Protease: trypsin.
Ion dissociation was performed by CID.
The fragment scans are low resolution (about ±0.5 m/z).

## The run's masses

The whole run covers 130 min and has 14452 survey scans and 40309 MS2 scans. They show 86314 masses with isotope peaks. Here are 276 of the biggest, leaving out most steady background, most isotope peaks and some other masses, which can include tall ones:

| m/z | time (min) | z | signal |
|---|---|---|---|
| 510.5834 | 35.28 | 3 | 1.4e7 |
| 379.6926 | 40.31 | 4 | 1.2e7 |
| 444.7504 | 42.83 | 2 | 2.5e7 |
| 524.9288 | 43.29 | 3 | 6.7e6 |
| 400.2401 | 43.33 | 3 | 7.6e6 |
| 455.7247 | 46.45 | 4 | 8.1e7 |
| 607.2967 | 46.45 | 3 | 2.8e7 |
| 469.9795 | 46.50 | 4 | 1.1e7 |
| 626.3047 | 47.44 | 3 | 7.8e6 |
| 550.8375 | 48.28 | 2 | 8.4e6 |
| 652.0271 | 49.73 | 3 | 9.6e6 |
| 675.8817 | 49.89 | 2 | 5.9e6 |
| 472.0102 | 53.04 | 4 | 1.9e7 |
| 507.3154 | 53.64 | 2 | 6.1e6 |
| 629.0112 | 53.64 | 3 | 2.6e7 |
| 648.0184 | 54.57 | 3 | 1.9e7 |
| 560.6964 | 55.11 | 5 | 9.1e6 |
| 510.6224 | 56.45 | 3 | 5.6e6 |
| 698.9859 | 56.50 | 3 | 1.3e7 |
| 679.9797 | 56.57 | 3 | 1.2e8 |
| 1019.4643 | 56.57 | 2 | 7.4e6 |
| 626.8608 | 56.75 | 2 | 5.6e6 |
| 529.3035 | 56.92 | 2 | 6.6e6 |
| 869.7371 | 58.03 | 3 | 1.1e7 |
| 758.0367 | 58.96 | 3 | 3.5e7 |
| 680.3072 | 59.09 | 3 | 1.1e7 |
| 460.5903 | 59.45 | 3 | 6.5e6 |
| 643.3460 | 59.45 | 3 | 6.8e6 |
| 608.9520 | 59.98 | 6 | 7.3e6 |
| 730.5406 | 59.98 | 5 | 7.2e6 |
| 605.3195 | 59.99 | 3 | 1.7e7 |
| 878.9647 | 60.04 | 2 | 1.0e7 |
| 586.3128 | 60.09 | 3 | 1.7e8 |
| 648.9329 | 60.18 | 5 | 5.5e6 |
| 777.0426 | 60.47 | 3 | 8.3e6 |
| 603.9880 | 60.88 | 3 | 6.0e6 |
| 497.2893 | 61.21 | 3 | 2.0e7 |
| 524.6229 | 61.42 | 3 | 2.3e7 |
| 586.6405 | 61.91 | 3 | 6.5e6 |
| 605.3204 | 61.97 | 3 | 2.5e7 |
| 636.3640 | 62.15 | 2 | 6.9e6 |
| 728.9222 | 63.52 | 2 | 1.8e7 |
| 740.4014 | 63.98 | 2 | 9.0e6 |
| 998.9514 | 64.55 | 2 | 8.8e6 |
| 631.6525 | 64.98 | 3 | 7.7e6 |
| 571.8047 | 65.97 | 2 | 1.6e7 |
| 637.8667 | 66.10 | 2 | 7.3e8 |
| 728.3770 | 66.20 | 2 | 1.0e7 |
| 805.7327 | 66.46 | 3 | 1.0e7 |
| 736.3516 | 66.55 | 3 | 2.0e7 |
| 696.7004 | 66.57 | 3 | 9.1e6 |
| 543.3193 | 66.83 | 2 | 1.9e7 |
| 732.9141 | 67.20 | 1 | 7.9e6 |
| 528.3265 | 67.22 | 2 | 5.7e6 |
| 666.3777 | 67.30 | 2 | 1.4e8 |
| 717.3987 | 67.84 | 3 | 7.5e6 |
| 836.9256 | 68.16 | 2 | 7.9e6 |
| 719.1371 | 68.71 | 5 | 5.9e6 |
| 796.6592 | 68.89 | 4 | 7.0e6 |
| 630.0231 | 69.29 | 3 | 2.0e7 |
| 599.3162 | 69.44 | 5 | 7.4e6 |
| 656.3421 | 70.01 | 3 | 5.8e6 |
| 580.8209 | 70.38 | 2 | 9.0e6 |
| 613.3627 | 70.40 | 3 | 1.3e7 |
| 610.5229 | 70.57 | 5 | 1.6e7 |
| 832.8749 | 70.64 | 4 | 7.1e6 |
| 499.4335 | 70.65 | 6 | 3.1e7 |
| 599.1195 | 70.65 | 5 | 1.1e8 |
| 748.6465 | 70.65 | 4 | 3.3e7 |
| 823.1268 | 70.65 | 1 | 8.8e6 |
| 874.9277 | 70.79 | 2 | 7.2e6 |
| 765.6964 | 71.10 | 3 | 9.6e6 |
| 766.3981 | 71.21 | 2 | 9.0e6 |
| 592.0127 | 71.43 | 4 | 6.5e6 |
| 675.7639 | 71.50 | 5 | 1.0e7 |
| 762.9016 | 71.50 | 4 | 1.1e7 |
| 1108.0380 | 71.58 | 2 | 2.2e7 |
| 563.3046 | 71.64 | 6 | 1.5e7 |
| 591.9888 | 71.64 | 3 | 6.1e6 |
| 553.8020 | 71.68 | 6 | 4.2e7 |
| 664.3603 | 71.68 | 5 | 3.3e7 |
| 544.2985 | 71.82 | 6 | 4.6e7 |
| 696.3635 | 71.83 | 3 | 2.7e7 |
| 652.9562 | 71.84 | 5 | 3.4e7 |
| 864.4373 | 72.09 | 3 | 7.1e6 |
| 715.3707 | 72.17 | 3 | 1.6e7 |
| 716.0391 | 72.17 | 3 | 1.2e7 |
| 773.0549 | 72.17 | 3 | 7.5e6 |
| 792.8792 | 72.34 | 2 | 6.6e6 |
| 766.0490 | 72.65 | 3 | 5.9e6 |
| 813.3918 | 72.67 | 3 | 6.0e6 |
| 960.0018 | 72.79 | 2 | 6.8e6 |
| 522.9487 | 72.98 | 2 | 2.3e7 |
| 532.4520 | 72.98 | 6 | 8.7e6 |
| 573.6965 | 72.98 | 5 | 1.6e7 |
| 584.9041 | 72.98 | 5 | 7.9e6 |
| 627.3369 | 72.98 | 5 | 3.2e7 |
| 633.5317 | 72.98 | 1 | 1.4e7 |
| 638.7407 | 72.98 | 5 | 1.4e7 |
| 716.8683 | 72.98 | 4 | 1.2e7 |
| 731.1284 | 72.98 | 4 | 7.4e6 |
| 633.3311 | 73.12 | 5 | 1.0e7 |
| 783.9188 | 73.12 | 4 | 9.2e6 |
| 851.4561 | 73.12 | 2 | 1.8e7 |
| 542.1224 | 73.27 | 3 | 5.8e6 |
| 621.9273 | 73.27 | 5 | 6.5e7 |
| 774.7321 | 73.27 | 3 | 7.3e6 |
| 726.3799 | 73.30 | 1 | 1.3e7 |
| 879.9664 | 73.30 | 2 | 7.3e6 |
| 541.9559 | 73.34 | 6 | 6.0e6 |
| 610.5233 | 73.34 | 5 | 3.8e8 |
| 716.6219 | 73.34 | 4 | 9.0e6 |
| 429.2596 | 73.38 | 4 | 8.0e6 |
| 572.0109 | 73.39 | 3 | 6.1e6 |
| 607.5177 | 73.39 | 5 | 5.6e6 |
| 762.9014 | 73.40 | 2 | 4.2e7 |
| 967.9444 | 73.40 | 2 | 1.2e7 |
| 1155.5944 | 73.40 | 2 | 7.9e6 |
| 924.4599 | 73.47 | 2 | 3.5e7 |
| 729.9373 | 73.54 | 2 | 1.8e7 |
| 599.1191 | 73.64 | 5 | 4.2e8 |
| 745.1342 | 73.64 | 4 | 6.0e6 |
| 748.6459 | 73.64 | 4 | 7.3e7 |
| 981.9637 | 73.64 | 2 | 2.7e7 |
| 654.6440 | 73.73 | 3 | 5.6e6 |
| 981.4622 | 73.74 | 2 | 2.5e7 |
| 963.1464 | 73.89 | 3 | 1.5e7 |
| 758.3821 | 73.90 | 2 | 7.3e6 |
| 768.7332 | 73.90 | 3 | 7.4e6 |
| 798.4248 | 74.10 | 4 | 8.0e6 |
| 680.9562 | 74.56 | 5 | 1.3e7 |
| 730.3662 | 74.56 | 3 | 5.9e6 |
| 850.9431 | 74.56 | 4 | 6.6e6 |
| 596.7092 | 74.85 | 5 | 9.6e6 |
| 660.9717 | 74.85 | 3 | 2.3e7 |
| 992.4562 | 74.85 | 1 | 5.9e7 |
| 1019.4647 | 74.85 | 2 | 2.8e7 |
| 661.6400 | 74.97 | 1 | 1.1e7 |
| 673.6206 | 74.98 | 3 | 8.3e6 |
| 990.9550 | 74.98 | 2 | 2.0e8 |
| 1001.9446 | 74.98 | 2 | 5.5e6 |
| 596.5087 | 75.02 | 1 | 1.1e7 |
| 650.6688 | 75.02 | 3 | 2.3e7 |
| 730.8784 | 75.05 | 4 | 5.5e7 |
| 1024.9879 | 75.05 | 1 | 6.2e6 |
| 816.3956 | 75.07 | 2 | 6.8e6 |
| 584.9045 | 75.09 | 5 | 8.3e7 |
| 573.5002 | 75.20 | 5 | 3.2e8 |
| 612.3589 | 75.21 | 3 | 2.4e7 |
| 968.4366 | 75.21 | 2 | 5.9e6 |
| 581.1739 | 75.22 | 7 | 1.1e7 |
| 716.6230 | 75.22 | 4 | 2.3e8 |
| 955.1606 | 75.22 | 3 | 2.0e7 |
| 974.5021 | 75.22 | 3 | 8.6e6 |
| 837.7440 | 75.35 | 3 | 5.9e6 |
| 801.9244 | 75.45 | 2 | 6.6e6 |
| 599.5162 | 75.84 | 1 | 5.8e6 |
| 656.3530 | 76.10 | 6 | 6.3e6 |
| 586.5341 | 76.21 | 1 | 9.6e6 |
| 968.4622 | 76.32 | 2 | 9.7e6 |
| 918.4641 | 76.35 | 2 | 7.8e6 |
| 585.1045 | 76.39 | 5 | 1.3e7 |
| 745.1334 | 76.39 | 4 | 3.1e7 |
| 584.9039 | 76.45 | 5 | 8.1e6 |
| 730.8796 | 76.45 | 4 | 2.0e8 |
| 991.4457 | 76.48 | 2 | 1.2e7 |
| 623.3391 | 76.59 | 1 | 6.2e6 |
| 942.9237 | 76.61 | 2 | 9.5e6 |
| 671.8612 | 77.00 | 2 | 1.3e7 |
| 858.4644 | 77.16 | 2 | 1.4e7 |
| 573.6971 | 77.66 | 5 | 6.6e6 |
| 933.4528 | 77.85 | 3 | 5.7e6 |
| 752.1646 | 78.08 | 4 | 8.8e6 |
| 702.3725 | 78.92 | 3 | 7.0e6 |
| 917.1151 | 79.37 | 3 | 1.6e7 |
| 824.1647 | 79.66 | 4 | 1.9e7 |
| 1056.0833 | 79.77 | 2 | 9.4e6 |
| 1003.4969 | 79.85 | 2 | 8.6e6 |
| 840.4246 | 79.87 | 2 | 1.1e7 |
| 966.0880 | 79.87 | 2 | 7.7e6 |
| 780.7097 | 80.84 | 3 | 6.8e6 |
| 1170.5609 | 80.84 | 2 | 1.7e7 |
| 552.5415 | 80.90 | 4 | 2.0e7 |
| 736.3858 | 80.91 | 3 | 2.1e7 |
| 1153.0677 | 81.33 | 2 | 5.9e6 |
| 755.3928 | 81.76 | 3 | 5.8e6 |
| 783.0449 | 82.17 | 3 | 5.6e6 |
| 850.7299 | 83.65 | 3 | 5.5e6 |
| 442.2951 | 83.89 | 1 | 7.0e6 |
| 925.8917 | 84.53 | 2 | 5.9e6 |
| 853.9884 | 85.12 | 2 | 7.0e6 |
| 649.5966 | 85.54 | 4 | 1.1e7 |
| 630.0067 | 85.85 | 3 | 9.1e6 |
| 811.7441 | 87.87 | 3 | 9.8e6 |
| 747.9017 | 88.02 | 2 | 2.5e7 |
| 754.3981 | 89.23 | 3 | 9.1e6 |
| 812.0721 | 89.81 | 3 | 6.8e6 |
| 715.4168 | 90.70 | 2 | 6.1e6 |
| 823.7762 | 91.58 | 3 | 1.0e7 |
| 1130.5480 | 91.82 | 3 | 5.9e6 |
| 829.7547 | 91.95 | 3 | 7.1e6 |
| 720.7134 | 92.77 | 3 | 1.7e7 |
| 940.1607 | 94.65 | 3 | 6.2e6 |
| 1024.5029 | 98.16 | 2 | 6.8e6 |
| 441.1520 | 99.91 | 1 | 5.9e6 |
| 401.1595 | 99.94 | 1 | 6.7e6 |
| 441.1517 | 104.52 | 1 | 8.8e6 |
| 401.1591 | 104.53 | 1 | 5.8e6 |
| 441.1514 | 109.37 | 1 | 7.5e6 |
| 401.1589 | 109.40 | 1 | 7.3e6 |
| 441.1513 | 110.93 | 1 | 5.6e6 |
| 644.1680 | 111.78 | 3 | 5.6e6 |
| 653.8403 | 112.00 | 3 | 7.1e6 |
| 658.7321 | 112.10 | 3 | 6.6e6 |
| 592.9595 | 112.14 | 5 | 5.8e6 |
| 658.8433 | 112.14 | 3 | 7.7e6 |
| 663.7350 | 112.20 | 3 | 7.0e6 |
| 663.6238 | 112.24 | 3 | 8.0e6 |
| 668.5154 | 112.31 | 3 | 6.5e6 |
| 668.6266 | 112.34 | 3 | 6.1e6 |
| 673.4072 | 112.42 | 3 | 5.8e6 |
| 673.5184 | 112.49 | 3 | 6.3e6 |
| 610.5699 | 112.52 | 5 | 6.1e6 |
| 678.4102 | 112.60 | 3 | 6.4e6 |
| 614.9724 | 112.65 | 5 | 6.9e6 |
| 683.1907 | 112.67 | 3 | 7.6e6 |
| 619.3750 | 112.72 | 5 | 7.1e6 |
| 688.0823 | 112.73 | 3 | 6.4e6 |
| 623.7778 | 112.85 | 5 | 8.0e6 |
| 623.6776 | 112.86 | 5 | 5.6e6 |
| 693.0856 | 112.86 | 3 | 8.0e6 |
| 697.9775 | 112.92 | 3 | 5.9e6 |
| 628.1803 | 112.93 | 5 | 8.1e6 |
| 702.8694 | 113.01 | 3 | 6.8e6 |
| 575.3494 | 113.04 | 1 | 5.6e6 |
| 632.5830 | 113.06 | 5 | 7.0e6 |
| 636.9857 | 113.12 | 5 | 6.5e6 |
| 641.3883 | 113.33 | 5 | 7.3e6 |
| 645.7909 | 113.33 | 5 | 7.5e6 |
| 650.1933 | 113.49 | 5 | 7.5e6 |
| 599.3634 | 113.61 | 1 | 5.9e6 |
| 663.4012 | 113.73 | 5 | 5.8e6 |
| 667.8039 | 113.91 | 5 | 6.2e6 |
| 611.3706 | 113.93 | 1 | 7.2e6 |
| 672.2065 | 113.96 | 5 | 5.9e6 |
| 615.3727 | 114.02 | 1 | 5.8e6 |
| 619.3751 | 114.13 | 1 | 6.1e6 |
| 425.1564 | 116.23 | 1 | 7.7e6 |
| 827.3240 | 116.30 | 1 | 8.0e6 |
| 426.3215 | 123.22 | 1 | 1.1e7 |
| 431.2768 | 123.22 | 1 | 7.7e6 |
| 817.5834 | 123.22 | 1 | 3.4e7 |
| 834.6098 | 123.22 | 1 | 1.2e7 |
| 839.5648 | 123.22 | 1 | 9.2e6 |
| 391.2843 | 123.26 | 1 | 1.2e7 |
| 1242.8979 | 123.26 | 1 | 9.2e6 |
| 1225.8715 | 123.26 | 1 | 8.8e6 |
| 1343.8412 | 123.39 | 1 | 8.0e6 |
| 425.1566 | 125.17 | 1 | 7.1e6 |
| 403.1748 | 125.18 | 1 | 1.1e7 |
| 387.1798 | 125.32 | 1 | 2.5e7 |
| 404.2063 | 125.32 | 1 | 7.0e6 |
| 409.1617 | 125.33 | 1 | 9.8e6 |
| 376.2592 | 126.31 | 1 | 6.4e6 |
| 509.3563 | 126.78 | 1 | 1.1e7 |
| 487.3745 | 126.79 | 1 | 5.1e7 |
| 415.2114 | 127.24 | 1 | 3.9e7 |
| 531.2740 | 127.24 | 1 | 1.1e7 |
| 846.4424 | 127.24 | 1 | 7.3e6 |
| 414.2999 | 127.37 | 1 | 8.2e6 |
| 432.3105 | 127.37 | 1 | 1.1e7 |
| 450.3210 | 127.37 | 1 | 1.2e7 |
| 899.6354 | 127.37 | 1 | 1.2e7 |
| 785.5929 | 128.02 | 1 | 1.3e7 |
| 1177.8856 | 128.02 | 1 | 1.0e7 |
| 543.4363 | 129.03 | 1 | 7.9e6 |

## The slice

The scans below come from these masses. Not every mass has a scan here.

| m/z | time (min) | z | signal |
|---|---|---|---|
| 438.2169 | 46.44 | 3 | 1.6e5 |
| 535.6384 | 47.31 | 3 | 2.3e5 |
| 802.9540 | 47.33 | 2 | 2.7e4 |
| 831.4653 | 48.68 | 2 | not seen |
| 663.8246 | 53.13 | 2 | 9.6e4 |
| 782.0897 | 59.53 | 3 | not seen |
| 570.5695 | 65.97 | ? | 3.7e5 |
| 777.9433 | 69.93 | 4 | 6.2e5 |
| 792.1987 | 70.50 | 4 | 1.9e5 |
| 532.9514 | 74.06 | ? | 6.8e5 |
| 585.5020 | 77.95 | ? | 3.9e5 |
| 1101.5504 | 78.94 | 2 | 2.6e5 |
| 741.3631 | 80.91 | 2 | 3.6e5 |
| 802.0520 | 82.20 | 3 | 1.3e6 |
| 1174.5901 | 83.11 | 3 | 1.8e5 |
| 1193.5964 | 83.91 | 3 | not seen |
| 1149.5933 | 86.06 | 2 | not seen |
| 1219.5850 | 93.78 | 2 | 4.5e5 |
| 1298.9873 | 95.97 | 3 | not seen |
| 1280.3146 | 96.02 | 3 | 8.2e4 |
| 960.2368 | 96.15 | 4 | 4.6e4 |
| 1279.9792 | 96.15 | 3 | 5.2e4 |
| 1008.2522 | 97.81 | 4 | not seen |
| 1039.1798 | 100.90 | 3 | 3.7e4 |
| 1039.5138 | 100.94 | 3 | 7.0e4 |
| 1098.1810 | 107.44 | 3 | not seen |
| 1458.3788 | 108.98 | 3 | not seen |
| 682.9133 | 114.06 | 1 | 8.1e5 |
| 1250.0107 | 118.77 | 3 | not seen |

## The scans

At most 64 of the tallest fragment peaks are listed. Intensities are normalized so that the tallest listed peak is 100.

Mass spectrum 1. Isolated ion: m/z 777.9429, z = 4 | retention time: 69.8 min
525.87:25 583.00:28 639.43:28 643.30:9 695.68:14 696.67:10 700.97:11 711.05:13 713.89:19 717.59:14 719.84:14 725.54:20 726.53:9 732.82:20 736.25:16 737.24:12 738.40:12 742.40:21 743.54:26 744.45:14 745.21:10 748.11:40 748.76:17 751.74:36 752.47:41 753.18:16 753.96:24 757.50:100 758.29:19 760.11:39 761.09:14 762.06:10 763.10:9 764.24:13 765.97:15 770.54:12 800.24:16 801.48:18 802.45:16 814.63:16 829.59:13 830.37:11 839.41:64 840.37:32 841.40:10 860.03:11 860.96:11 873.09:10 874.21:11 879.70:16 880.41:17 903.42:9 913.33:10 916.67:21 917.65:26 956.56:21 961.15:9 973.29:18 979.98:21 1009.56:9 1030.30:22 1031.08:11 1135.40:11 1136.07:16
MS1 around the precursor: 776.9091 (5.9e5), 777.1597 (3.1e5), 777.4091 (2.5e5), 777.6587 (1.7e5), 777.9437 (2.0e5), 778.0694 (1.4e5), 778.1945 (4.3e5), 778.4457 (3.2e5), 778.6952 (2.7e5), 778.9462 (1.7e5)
Interpretation: IEASRNELHNLLDKPQLQGIPVLVLGNK
Match probability: 99%
Close rivals: none found
Assignments: b9^2 525.87 | b10^2 583.00 | y14^2 738.40 | y7 742.40 | b20^3 757.50 | b7 800.24 | y8 839.41 | y8 13C 840.37 | y16^2 860.03 | b8 913.33 | y17^2 916.67 | y18^2 973.29 | y10 1009.56 | y19^2 1030.30

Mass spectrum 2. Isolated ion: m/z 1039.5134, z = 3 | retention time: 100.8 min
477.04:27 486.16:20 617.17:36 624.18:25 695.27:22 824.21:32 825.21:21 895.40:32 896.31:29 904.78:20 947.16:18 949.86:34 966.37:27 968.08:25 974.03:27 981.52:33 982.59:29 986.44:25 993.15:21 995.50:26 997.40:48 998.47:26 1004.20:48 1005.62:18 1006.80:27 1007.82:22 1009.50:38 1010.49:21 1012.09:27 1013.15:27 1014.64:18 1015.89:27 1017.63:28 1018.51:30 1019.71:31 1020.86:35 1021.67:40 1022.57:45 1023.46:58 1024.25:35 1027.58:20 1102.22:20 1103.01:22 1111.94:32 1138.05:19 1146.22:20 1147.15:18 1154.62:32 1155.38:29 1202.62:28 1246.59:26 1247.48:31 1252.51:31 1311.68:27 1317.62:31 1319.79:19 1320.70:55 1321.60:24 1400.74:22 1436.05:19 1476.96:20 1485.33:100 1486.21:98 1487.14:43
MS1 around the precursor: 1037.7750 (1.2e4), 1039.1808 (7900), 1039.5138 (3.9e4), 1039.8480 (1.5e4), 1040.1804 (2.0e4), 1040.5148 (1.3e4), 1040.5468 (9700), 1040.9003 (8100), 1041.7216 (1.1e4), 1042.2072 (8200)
Interpretation: C[Carbamidomethyl]LDFWSLVKDNSIIAQATSAAEAFC[Carbamidomethyl]AVK via the M+1 peak
Match probability: 80%
Close rivals: none of these (prob. 20%)
Assignments: y4 477.04 | y5 624.18 | y6 695.27 | y7 824.21 | y7 13C 825.21 | y8 895.40 | y9 966.37 | b17^2 981.52 | b8 1021.67 | b20-H2O^2 1102.22 | y11 1154.62 | b23^2 or b10-H2O 1246.59 | b26^2 1436.05 | b27^2 1485.33

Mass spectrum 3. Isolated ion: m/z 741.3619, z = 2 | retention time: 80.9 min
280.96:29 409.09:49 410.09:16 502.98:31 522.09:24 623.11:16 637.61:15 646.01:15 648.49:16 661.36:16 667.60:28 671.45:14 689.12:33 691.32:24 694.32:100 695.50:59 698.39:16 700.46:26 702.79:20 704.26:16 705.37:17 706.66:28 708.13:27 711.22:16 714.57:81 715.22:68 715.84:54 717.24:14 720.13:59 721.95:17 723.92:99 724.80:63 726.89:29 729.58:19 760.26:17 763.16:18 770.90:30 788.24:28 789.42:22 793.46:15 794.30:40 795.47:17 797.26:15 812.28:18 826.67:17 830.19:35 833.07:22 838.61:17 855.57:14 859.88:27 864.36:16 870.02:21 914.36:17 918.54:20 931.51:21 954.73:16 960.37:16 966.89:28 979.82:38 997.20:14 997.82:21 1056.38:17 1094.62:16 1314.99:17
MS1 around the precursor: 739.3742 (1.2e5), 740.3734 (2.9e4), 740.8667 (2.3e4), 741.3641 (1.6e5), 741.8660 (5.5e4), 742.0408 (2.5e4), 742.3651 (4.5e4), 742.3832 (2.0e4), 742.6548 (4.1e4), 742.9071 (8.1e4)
Interpretation: [Carbamidomethyl]-LGC[Carbamidomethyl]DWVATIFSR
Match probability: 60%
Close rivals: none of these (prob. 40%)
Assignments: y3 409.09 | y3 13C 410.09 | b4 502.98 | y4 522.09 | y5 623.11 | b5 689.12 | y6 694.32 | y6 13C 695.50 | a6 760.26 | b6 788.24 | y7 793.46 | b8 960.37

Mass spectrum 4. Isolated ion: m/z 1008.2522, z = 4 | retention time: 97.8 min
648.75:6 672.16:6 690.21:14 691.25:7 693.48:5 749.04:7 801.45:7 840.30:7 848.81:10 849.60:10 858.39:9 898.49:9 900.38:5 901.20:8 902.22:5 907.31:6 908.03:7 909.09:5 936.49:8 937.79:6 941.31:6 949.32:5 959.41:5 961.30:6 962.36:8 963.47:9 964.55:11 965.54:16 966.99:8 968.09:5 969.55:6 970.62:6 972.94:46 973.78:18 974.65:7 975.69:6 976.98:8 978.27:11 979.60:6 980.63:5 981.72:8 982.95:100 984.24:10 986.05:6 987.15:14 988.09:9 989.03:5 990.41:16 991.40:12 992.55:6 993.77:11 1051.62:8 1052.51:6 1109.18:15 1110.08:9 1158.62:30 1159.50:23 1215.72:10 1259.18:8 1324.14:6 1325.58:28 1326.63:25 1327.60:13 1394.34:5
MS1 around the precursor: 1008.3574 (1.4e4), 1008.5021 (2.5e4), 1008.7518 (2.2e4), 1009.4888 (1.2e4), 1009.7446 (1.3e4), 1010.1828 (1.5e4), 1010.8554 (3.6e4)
Interpretation: RTGPAATTLSDTAAAESLVDSSEVTVIGFFKDVE[Carbamidomethyl]SDSAK
Match probability: 10%
Close rivals: RTGPAATTLSDTAAAESLVDSSE[Carbamidomethyl]VTVIGFFKDVESDSAK (prob. 10%); RTGPAATTLSDTAAAESLVDSSEVTVIGFFKDVESD[Carbamidomethyl]SAK (prob. 10%); none of these (prob. 70%)
Assignments (first sequence): b19-H2O^2 898.49 | y8 907.31 | y17^2 964.55 | y19^2 1051.62 | y20^2 1109.18 | y21^2 1158.62 | y26^2 1394.34

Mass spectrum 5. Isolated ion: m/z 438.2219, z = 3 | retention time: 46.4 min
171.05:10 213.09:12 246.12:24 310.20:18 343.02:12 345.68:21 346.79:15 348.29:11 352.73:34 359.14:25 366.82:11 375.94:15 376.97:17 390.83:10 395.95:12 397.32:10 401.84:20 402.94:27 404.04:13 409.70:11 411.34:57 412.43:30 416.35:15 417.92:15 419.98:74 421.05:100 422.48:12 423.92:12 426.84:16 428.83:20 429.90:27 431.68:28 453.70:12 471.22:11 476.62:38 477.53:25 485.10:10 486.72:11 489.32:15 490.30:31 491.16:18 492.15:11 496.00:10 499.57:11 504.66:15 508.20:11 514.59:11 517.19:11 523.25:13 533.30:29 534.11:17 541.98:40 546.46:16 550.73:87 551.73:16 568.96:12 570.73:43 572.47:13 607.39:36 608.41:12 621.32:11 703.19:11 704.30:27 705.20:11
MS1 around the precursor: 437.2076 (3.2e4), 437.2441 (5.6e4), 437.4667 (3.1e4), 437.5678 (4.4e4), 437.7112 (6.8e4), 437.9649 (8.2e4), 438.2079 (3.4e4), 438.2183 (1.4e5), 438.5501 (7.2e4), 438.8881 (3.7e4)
Interpretation: SPSAPAPSKEGER
Match probability: 40%
Close rivals: none of these (prob. 60%)
Assignments: y7^2 401.84 | b10^2 476.62 | y4 490.30

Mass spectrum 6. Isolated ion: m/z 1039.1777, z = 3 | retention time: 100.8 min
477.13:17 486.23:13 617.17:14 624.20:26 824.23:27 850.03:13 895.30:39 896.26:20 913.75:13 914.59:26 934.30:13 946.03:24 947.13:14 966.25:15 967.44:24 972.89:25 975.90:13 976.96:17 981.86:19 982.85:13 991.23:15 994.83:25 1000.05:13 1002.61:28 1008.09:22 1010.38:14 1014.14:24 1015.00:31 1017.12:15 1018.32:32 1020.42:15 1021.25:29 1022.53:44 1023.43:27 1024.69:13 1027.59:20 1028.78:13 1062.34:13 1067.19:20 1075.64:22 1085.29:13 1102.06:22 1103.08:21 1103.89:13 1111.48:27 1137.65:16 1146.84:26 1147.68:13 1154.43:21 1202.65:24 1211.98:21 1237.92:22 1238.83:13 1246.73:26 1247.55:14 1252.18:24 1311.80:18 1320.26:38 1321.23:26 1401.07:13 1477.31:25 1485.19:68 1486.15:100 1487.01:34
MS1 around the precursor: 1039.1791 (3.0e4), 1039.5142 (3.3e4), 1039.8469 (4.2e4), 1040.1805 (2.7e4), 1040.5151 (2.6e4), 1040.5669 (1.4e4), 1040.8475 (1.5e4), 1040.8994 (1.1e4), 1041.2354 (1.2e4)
Interpretation: C[Carbamidomethyl]LDFWSLVKDNSIIAQATSAAEAFC[Carbamidomethyl]AVK
Match probability: 90%
Close rivals: none found
Assignments: y4 477.13 | y5 624.20 | y7 824.23 | y8 895.30 | y8 13C 896.26 | b16^2 946.03 | y9 966.25 | b17^2 981.86 | b8 1021.25 | b19^2 1075.64 | b20-H2O^2 1102.06 | b20^2 1111.48 | b21^2 1146.84 | y11 1154.43 | b23^2 1246.73 | b24^2 1320.26 | b27^2 1485.19

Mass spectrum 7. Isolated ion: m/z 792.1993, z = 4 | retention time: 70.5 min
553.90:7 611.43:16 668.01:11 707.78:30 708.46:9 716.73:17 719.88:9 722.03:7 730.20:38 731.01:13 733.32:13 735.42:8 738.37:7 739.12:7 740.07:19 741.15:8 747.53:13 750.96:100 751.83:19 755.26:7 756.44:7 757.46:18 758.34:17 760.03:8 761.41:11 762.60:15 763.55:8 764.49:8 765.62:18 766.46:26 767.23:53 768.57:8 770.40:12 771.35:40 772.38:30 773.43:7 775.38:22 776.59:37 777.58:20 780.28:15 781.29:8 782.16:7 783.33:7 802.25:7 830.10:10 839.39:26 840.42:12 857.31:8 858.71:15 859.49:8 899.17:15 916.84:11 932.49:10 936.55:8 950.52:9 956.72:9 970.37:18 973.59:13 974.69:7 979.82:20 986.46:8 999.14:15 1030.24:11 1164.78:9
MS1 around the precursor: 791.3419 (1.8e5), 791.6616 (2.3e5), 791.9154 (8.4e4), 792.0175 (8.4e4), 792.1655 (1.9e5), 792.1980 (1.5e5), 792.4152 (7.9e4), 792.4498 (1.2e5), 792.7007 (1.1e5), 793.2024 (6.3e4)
Interpretation: [Carbamidomethyl]-IEASRNELHNLLDKPQLQGIPVLVLGNK
Match probability: 30%
Close rivals: none of these (prob. 70%)
Assignments: b10^2 or y17^3 611.43 | b11^2 668.01 | y14^2 738.37 | b20^3 776.59 | y8 or b7-H2O 839.39 | b7 857.31 | y17^2 916.84 | b8 970.37 | y19^2 1030.24

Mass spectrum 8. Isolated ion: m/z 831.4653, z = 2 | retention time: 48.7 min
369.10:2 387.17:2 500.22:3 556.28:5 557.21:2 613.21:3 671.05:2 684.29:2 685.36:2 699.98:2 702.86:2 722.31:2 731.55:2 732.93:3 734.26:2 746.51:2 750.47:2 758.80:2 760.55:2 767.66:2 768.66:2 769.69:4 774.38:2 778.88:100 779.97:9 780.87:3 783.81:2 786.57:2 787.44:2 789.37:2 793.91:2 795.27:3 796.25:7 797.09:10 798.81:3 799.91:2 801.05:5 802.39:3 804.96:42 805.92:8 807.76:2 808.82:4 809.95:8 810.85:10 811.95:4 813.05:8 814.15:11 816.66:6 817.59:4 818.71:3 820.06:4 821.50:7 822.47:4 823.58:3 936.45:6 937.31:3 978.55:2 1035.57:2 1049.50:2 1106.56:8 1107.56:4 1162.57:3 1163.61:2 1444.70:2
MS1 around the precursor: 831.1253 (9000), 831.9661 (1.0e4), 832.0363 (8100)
Interpretation: [Carbamidomethyl]-ISEILLDHGAPIQAK
Match probability: 35%
Close rivals: none of these (prob. 65%)
Assignments: b3-H2O 369.10 | b3 387.17 | b4 500.22 | y5 556.28 | y5 13C 557.21 | b5 613.21 | y7 684.29 | y8 821.50 | y9 936.45 | y9 13C 937.31 | b8 978.55 | b9 1035.57 | y10 1049.50 | b10 1106.56 | b10 13C 1107.56 | y11 1162.57 | y11 13C 1163.61 | b13 1444.70

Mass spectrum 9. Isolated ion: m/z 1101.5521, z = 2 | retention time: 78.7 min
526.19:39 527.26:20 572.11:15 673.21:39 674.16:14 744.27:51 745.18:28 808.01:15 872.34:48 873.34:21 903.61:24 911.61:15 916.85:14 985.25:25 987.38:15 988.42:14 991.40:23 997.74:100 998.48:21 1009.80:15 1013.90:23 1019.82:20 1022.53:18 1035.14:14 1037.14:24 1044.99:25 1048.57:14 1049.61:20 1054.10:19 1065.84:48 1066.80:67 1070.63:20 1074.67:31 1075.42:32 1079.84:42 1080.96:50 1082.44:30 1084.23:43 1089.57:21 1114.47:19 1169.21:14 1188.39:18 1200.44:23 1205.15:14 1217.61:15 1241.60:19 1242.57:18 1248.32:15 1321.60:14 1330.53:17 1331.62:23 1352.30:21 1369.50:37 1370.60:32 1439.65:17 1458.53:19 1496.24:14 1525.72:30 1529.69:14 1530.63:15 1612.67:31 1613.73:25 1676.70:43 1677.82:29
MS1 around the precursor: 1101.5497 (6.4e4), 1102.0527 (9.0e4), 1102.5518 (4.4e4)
Interpretation: [Carbamidomethyl]-FANSLSGVQQQLQAFSTYR
Match probability: 70%
Close rivals: none of these (prob. 30%)
Assignments: y4 526.19 | b5-H2O 572.11 | y5 673.21 | y5 13C 674.16 | y6 744.27 | y6 13C 745.18 | y7 872.34 | y7 13C 873.34 | b10 1089.57 | b11-NH3 1200.44 | b11 1217.61 | y10 1241.60 | y10 13C 1242.57 | b12 1330.53 | y11 1369.50 | y11 13C 1370.60 | b13 1458.53 | y13 1525.72 | b14 1529.69 | b14 13C 1530.63 | y14 1612.67 | y14 13C 1613.73 | b15 1676.70 | b15 13C 1677.82

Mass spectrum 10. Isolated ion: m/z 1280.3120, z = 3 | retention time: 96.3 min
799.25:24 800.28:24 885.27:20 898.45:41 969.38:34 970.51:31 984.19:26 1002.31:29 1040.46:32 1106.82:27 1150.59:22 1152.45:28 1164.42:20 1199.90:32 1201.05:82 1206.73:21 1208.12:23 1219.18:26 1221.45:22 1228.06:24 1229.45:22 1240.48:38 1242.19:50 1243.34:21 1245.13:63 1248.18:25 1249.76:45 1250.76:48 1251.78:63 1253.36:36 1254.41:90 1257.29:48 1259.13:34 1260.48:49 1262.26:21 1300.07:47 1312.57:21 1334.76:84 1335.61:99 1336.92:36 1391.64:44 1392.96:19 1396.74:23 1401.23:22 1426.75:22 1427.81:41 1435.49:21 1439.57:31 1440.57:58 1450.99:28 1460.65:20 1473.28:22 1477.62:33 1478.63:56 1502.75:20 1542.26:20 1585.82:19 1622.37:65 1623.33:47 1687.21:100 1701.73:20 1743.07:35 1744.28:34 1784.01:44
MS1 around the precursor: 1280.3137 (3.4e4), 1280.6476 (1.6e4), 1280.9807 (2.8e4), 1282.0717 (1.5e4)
Interpretation: APGQLEC[Carbamidomethyl]ETAIAALNSC[Carbamidomethyl]LRDLDQ[Deamidated]ASLAAVSQQLAPR
Match probability: 80%
Close rivals: APGQLEC[Carbamidomethyl]ETAIAALNSC[Carbamidomethyl]LRDLDQASLAAVSQQLAPR via the M+1 peak (prob. 10%); none of these (prob. 10%)
Assignments (first sequence): y7 799.25 | b8 885.27 | y8 898.45 | y9 969.38 | y10 1040.46 | y20^2 1106.82 | y21^2 1150.59 | b11-H2O 1152.45 | b22^2 1199.90 | y12 1240.48 | b24^2 or y24^2 1300.07 | b13 1312.57 | y25^2 1335.61 | y26^2 1391.64 | b27-H2O^2 1426.75 | b27^2 1435.49 | y14 1440.57 | y28^2 1477.62 | y29^2 1542.26 | y30^2 1622.37 | y31^2 1687.21 | y32^2 1743.07 | y17 1784.01

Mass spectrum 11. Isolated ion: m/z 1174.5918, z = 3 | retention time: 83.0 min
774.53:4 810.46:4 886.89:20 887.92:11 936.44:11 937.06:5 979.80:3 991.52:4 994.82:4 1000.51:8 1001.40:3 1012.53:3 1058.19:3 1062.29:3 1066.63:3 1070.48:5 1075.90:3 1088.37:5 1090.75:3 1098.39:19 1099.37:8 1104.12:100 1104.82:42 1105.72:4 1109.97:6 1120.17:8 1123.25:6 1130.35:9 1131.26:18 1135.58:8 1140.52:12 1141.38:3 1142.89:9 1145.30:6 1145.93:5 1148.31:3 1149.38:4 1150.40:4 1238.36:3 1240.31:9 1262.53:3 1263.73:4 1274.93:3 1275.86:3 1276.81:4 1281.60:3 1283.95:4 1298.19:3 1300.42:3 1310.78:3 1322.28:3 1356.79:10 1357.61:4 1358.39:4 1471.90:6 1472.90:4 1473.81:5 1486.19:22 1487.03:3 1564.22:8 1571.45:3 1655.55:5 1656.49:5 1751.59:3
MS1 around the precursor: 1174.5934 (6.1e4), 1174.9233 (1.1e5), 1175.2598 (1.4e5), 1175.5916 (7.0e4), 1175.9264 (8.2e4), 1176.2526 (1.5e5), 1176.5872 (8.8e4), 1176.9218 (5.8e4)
Interpretation: VLPAQATEYAFAFIQVPQDEDARTDAVDSVVR
Match probability: 90%
Close rivals: none found
Assignments: b8 810.46 | y16^2 886.89 | y17^2 936.44 | y18^2 1000.51 | y30^3 1104.12 | y20^2 1130.35 | b12 1262.53 | y24^2 1356.79 | y26^2 1471.90 | y28^2 1571.45 | y30^2 1655.55

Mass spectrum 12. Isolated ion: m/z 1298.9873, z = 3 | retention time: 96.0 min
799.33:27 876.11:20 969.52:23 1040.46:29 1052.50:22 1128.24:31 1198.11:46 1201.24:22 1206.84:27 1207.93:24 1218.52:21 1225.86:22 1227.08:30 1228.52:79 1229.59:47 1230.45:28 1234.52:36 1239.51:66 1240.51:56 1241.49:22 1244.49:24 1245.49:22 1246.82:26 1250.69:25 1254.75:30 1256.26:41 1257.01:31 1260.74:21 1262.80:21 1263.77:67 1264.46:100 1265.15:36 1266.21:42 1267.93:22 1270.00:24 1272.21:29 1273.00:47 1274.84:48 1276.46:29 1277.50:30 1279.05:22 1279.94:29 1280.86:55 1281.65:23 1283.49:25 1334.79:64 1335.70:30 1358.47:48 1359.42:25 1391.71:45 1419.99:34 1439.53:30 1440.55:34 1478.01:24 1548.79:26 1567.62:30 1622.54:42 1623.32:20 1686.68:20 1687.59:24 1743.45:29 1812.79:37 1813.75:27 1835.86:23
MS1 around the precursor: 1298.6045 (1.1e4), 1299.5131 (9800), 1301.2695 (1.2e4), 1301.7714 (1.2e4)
Interpretation: [Carbamidomethyl]-APGQLEC[Carbamidomethyl]ETAIAALNSC[Carbamidomethyl]LRDLDQASLAAVSQQLAPR
Match probability: 35%
Close rivals: none of these (prob. 65%)
Assignments: y7 799.33 | y9 969.52 | y10 1040.46 | b22^2 1228.52 | y23^2 1263.77 | y25^2 1334.79 | y26^2 1391.71 | y14 1439.53 | y14 13C 1440.55 | b29^2 1548.79 | y31^2 1686.68 | b34^2 1812.79 | y34^2 1835.86

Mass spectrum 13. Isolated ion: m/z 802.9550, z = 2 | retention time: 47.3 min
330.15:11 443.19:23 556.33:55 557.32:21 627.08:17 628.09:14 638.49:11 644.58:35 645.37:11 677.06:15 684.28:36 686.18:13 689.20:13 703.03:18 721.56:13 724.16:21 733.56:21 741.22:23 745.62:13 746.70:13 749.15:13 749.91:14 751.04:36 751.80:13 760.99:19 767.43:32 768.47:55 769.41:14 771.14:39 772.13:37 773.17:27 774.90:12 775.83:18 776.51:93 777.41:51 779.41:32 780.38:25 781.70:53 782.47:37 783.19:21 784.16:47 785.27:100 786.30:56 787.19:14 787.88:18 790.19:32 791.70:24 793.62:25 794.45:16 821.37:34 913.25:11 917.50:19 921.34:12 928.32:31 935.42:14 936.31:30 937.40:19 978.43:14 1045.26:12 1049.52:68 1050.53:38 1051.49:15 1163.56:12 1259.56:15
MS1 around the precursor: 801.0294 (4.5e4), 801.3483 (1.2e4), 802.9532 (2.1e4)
Interpretation: ISEILLDHGAPIQAK
Match probability: 99%
Close rivals: none found
Assignments: b3 330.15 | b4 443.19 | y5 or b5 556.33 | y6 627.08 | y12^2 638.49 | y7 684.28 | y13^2 703.03 | y8 821.37 | b8 921.34 | y9 936.31 | y9 13C 937.40 | b9 978.43 | y10 1049.52 | y10 13C 1050.53 | b12 1259.56

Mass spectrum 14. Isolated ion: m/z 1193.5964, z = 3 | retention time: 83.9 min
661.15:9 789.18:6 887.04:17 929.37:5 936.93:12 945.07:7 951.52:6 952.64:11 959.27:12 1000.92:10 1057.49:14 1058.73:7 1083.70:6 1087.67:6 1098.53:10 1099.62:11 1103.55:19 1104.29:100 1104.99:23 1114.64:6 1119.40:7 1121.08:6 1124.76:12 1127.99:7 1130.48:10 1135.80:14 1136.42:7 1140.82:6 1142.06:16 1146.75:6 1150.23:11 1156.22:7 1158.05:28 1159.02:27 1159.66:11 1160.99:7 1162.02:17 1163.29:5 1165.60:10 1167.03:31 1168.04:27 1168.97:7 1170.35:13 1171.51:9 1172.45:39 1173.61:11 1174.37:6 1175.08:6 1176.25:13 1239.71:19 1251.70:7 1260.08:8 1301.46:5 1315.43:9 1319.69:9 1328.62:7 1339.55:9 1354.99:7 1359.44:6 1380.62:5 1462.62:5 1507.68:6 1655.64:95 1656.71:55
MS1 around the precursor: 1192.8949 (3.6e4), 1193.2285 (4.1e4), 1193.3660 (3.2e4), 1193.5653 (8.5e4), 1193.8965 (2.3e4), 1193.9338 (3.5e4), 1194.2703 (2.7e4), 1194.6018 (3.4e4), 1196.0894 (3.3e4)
Interpretation: [Carbamidomethyl]-VLPAQATEYAFAFIQVPQDEDARTDAVDSVVR
Match probability: 30%
Close rivals: none of these (prob. 70%)
Assignments: y16^2 887.04 | y17^2 936.93 | b17^2 952.64 | y18^2 1000.92 | y19^2 1057.49 | y10-H2O 1099.62 | y30^3 1104.29 | y20^2 1130.48 | y22^2 1239.71 | b12 1319.69 | y30^2 1655.64

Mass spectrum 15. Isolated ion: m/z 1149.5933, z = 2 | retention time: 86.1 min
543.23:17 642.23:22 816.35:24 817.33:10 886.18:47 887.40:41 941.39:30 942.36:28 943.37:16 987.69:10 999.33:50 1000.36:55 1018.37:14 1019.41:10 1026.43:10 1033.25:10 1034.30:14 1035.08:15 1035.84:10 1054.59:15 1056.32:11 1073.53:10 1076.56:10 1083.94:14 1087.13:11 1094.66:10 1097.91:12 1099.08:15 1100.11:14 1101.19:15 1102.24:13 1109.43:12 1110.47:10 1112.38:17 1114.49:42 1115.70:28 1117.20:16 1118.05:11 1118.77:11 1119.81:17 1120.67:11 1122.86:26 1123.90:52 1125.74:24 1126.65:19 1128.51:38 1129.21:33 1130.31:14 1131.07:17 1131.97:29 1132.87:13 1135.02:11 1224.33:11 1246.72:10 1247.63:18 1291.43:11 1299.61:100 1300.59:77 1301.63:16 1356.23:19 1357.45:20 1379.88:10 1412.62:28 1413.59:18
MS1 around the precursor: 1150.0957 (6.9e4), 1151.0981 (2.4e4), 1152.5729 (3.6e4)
Interpretation: SRDETPALAGTDASRQGPTVLR
Match probability: 60%
Close rivals: none of these (prob. 40%)
Assignments: y6 642.23 | b9 941.39 | y12 1300.59 | y12 13C 1301.63 | y13 1357.45

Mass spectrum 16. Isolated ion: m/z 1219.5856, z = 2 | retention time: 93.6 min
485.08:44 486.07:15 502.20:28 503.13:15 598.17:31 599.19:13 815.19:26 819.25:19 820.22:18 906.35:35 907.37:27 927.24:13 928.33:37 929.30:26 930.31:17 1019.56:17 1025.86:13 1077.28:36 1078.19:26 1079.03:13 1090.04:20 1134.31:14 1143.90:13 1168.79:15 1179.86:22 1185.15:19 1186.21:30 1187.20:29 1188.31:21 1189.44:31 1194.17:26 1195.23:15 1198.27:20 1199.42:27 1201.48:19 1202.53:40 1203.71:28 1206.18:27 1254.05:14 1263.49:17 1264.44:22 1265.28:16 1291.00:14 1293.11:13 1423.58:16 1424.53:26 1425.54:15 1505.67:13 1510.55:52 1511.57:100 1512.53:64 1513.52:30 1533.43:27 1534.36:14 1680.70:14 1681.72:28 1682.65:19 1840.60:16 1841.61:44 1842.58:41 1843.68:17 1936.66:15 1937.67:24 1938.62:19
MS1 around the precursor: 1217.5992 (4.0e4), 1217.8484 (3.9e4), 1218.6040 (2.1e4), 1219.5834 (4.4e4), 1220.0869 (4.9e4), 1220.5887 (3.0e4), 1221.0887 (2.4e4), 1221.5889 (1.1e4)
Interpretation: [Carbamidomethyl]-DLQAIC[Carbamidomethyl]GLSC[Carbamidomethyl]DELSSMVLELK
Match probability: 70%
Close rivals: none of these (prob. 30%)
Assignments: b4 485.08 | b4 13C 486.07 | y4 502.20 | b5 598.17 | b5 13C 599.19 | b7 815.19 | y7 819.25 | y8 906.35 | b8 928.33 | b8 13C 929.30 | y9 1019.56 | y19^2 1077.28 | y11 1263.49 | y12 1423.58 | y13 1510.55 | y15 1680.70 | y16 1840.60 | b17 1936.66

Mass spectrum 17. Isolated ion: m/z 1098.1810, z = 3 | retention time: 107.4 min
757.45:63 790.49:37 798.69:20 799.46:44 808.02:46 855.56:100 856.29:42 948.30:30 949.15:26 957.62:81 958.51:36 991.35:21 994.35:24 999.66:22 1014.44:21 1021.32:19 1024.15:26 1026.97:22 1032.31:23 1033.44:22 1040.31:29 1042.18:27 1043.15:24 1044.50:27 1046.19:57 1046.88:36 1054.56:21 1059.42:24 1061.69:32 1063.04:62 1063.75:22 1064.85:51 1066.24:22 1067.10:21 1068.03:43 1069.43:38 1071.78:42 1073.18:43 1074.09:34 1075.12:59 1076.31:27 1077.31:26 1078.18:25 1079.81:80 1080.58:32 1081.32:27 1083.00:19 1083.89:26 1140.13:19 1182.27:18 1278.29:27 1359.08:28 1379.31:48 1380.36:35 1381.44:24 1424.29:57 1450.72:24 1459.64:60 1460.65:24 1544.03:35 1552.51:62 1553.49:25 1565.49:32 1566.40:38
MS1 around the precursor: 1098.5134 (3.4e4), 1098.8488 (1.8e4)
Interpretation: DSTLIMQLLRDNLTLWTSDQQDEEAGEGN
Match probability: 90%
Close rivals: none found
Assignments: b13^2 757.45 | b14^2 808.02 | y9 948.30 | b16^2 957.62 | y10-NH3 1059.42 | y12 1278.29 | b23^2 1359.08 | y13 1379.31 | y13 13C 1380.36 | b25^2 1459.64 | b27^2 1552.51 | y14 1565.49 | y14 13C 1566.40

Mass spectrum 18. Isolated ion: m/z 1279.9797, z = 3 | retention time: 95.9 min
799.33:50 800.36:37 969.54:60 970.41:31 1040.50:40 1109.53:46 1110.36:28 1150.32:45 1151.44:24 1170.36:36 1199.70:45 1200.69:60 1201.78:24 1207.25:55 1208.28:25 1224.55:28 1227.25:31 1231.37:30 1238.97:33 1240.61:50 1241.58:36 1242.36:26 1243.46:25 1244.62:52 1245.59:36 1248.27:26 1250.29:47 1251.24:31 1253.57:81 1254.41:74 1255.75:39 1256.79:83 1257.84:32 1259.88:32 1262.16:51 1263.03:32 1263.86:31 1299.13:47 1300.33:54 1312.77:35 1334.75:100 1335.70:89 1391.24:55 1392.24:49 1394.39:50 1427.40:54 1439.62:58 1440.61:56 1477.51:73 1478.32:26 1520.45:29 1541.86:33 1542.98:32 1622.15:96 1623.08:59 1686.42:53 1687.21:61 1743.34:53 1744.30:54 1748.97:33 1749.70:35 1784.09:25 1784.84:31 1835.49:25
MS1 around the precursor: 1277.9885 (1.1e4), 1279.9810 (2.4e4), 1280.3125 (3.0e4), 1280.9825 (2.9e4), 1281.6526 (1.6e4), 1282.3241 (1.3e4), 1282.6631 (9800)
Interpretation: APGQLEC[Carbamidomethyl]ETAIAALNSC[Carbamidomethyl]LRDLDQASLAAVSQQLAPR
Match probability: 99%
Close rivals: none found
Assignments: y7 799.33 | y9 969.54 | y9 13C 970.41 | y10 1040.50 | y21^2 1150.32 | b11 1170.36 | y22^2 1207.25 | b12-NH3 1224.55 | y12 1240.61 | y24^2 1299.13 | y25^2 1334.75 | y26^2 1391.24 | y14 1439.62 | y14 13C 1440.61 | y28^2 1477.51 | b29^2 1520.45 | y29^2 1541.86 | y30^2 1622.15 | y31^2 1686.42 | y32^2 1743.34 | b34^2 1784.09 | y34^2 1835.49

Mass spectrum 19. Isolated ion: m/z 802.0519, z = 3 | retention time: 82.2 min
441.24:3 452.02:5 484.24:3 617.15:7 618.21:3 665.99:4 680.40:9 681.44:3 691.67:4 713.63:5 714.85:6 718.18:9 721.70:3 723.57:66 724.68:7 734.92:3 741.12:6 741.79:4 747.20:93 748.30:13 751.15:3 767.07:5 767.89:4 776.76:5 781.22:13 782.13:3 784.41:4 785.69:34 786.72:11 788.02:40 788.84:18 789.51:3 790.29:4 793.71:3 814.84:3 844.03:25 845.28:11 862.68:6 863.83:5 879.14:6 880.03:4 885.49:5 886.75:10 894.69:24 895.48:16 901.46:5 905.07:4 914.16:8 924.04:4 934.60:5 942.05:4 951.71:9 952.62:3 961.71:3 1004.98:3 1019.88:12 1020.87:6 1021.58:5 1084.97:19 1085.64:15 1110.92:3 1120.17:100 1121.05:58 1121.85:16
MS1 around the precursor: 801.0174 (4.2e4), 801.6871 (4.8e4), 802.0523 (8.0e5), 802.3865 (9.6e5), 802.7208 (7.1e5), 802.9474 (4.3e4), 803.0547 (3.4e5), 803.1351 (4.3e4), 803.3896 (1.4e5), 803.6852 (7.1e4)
Interpretation: [Carbamidomethyl]-ARGEELDEDLFLQLTGGHEAF
Match probability: 70%
Close rivals: none of these (prob. 30%)
Assignments: y6 617.15 | y6 13C 618.21 | b18^3 680.40 | y7 718.18 | b12^2 or b19^3 723.57 | b20^3 747.20 | b14^2 844.03 | b15^2 894.69 | b17^2 951.71 | b18^2 1019.88 | b19^2 1084.97 | b20^2 1120.17

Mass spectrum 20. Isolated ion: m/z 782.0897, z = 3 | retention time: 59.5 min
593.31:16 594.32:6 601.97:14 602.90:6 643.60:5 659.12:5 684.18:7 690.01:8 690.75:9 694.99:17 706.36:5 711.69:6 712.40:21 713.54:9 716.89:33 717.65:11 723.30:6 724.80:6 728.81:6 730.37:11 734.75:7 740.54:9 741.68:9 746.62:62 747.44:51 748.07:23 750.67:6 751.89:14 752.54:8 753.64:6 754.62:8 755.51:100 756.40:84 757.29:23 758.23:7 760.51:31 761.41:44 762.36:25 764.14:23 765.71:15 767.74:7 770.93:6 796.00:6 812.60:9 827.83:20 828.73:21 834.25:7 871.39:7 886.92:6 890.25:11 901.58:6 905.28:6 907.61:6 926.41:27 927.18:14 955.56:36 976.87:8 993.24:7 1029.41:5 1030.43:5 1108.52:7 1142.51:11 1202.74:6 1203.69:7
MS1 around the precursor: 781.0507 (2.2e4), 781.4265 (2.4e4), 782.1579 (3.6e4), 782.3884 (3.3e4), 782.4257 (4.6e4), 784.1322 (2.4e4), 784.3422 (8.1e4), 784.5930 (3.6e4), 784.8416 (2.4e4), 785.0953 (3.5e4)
Interpretation: RAPTC[Carbamidomethyl]SLDGALPLSAQIPALHR
Match probability: 90%
Close rivals: none found
Assignments: y5 593.31 | y5 13C 594.32 | y11^2 601.97 | y6 706.36 | y21^3 730.37 | b8 901.58 | b10 1029.41 | b11 1142.51 | y11 1202.74

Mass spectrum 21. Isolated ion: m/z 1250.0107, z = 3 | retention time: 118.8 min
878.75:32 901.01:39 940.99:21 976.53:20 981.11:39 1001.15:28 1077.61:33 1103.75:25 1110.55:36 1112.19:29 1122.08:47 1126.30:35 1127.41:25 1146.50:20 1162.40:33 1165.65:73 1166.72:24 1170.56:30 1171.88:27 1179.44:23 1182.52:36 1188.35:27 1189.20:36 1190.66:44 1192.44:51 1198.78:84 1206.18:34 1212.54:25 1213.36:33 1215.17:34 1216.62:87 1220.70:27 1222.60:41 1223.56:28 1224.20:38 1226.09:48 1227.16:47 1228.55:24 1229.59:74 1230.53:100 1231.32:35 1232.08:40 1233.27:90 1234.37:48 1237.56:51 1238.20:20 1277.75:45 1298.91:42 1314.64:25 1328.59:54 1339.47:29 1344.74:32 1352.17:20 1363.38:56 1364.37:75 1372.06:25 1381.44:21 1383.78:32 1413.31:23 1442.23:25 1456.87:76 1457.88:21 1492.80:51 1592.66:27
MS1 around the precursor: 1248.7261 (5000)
Interpretation: AYTTQSLASVAYQIN[Deamidated]ALANNVLQLLDIQASQLRR
Match probability: 75%
Close rivals: none of these (prob. 25%)
Assignments: y16^2 940.99 | y17^2 976.53 | y20^2 1126.30 | y23^2 1328.59 | y25^2 1413.31 | y26^2 1456.87 | y27^2 1492.80 | y29^2 1592.66

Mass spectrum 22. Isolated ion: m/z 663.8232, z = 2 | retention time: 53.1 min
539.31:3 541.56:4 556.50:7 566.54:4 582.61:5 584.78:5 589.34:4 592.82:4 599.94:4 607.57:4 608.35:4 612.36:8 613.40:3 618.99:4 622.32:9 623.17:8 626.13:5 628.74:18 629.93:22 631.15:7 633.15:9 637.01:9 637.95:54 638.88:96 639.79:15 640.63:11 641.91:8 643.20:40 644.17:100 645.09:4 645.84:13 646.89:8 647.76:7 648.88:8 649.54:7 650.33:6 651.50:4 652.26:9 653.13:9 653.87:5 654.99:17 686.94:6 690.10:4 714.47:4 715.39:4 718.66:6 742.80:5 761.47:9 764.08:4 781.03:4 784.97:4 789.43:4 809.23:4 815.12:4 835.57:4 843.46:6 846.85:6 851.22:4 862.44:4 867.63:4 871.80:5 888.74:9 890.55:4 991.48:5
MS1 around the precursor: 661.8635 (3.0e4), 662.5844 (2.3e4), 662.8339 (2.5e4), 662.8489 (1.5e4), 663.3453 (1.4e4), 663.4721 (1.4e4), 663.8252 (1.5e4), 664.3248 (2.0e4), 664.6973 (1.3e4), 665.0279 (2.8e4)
Interpretation: [Carbamidomethyl]-DYETATLSEIK
Match probability: 25%
Close rivals: D[Carbamidomethyl]YETATLSEIK (prob. 10%); none of these (prob. 65%)
Assignments (first sequence): y5 589.34 | b5 637.01 | p-H2O^2 654.99 | y7 761.47 | y8 862.44 | y9 991.48

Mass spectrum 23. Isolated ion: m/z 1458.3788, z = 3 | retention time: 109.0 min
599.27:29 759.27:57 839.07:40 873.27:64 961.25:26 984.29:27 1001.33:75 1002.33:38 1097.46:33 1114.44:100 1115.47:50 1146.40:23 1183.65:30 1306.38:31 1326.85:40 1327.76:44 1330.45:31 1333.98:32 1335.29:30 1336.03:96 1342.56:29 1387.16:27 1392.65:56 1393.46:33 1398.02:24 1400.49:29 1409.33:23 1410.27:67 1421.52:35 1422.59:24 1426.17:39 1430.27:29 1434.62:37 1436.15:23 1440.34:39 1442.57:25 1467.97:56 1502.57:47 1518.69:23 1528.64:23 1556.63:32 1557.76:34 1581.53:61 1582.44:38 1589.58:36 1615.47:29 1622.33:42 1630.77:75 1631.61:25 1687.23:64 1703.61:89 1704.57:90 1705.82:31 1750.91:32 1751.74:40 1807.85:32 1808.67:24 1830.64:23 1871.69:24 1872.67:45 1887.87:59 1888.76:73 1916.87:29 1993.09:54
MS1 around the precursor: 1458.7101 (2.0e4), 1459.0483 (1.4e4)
Interpretation: unknown

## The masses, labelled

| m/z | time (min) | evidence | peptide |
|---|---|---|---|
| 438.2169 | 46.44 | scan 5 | SPSAPAPSKEGER (only a guess) |
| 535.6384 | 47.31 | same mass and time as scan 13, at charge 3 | ISEILLDHGAPIQAK |
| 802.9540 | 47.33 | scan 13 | ISEILLDHGAPIQAK |
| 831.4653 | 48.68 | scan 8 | [Carbamidomethyl]-ISEILLDHGAPIQAK (only a guess) |
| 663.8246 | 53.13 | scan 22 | [Carbamidomethyl]-DYETATLSEIK (only a guess) |
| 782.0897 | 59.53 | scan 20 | RAPTC[Carbamidomethyl]SLDGALPLSAQIPALHR |
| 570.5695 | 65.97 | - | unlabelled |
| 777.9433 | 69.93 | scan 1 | IEASRNELHNLLDKPQLQGIPVLVLGNK |
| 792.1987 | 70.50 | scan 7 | [Carbamidomethyl]-IEASRNELHNLLDKPQLQGIPVLVLGNK (only a guess) |
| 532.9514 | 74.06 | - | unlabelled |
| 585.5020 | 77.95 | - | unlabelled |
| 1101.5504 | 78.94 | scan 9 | [Carbamidomethyl]-FANSLSGVQQQLQAFSTYR (uncertain) |
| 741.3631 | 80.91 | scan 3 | [Carbamidomethyl]-LGC[Carbamidomethyl]DWVATIFSR (uncertain) |
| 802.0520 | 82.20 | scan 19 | [Carbamidomethyl]-ARGEELDEDLFLQLTGGHEAF (uncertain) |
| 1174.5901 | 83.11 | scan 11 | VLPAQATEYAFAFIQVPQDEDARTDAVDSVVR |
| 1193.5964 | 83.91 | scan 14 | [Carbamidomethyl]-VLPAQATEYAFAFIQVPQDEDARTDAVDSVVR (only a guess) |
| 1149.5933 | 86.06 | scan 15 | SRDETPALAGTDASRQGPTVLR (uncertain) |
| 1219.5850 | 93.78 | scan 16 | [Carbamidomethyl]-DLQAIC[Carbamidomethyl]GLSC[Carbamidomethyl]DELSSMVLELK (uncertain) |
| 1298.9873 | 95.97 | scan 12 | [Carbamidomethyl]-APGQLEC[Carbamidomethyl]ETAIAALNSC[Carbamidomethyl]LRDLDQASLAAVSQQLAPR (only a guess) |
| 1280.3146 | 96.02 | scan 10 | APGQLEC[Carbamidomethyl]ETAIAALNSC[Carbamidomethyl]LRDLDQ[Deamidated]ASLAAVSQQLAPR (modification uncertain) |
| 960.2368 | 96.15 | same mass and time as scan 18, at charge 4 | APGQLEC[Carbamidomethyl]ETAIAALNSC[Carbamidomethyl]LRDLDQASLAAVSQQLAPR |
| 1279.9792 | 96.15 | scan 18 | APGQLEC[Carbamidomethyl]ETAIAALNSC[Carbamidomethyl]LRDLDQASLAAVSQQLAPR |
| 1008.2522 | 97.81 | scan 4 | RTGPAATTLSDTAAAESLVDSSEVTVIGFFKDVE[Carbamidomethyl]SDSAK (only a guess) |
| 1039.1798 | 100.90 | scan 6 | C[Carbamidomethyl]LDFWSLVKDNSIIAQATSAAEAFC[Carbamidomethyl]AVK |
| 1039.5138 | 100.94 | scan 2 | C[Carbamidomethyl]LDFWSLVKDNSIIAQATSAAEAFC[Carbamidomethyl]AVK via the M+1 peak (uncertain) |
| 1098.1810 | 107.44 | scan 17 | DSTLIMQLLRDNLTLWTSDQQDEEAGEGN |
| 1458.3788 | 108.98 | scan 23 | unlabelled |
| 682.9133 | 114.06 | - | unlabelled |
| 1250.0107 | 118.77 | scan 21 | AYTTQSLASVAYQIN[Deamidated]ALANNVLQLLDIQASQLRR (uncertain) |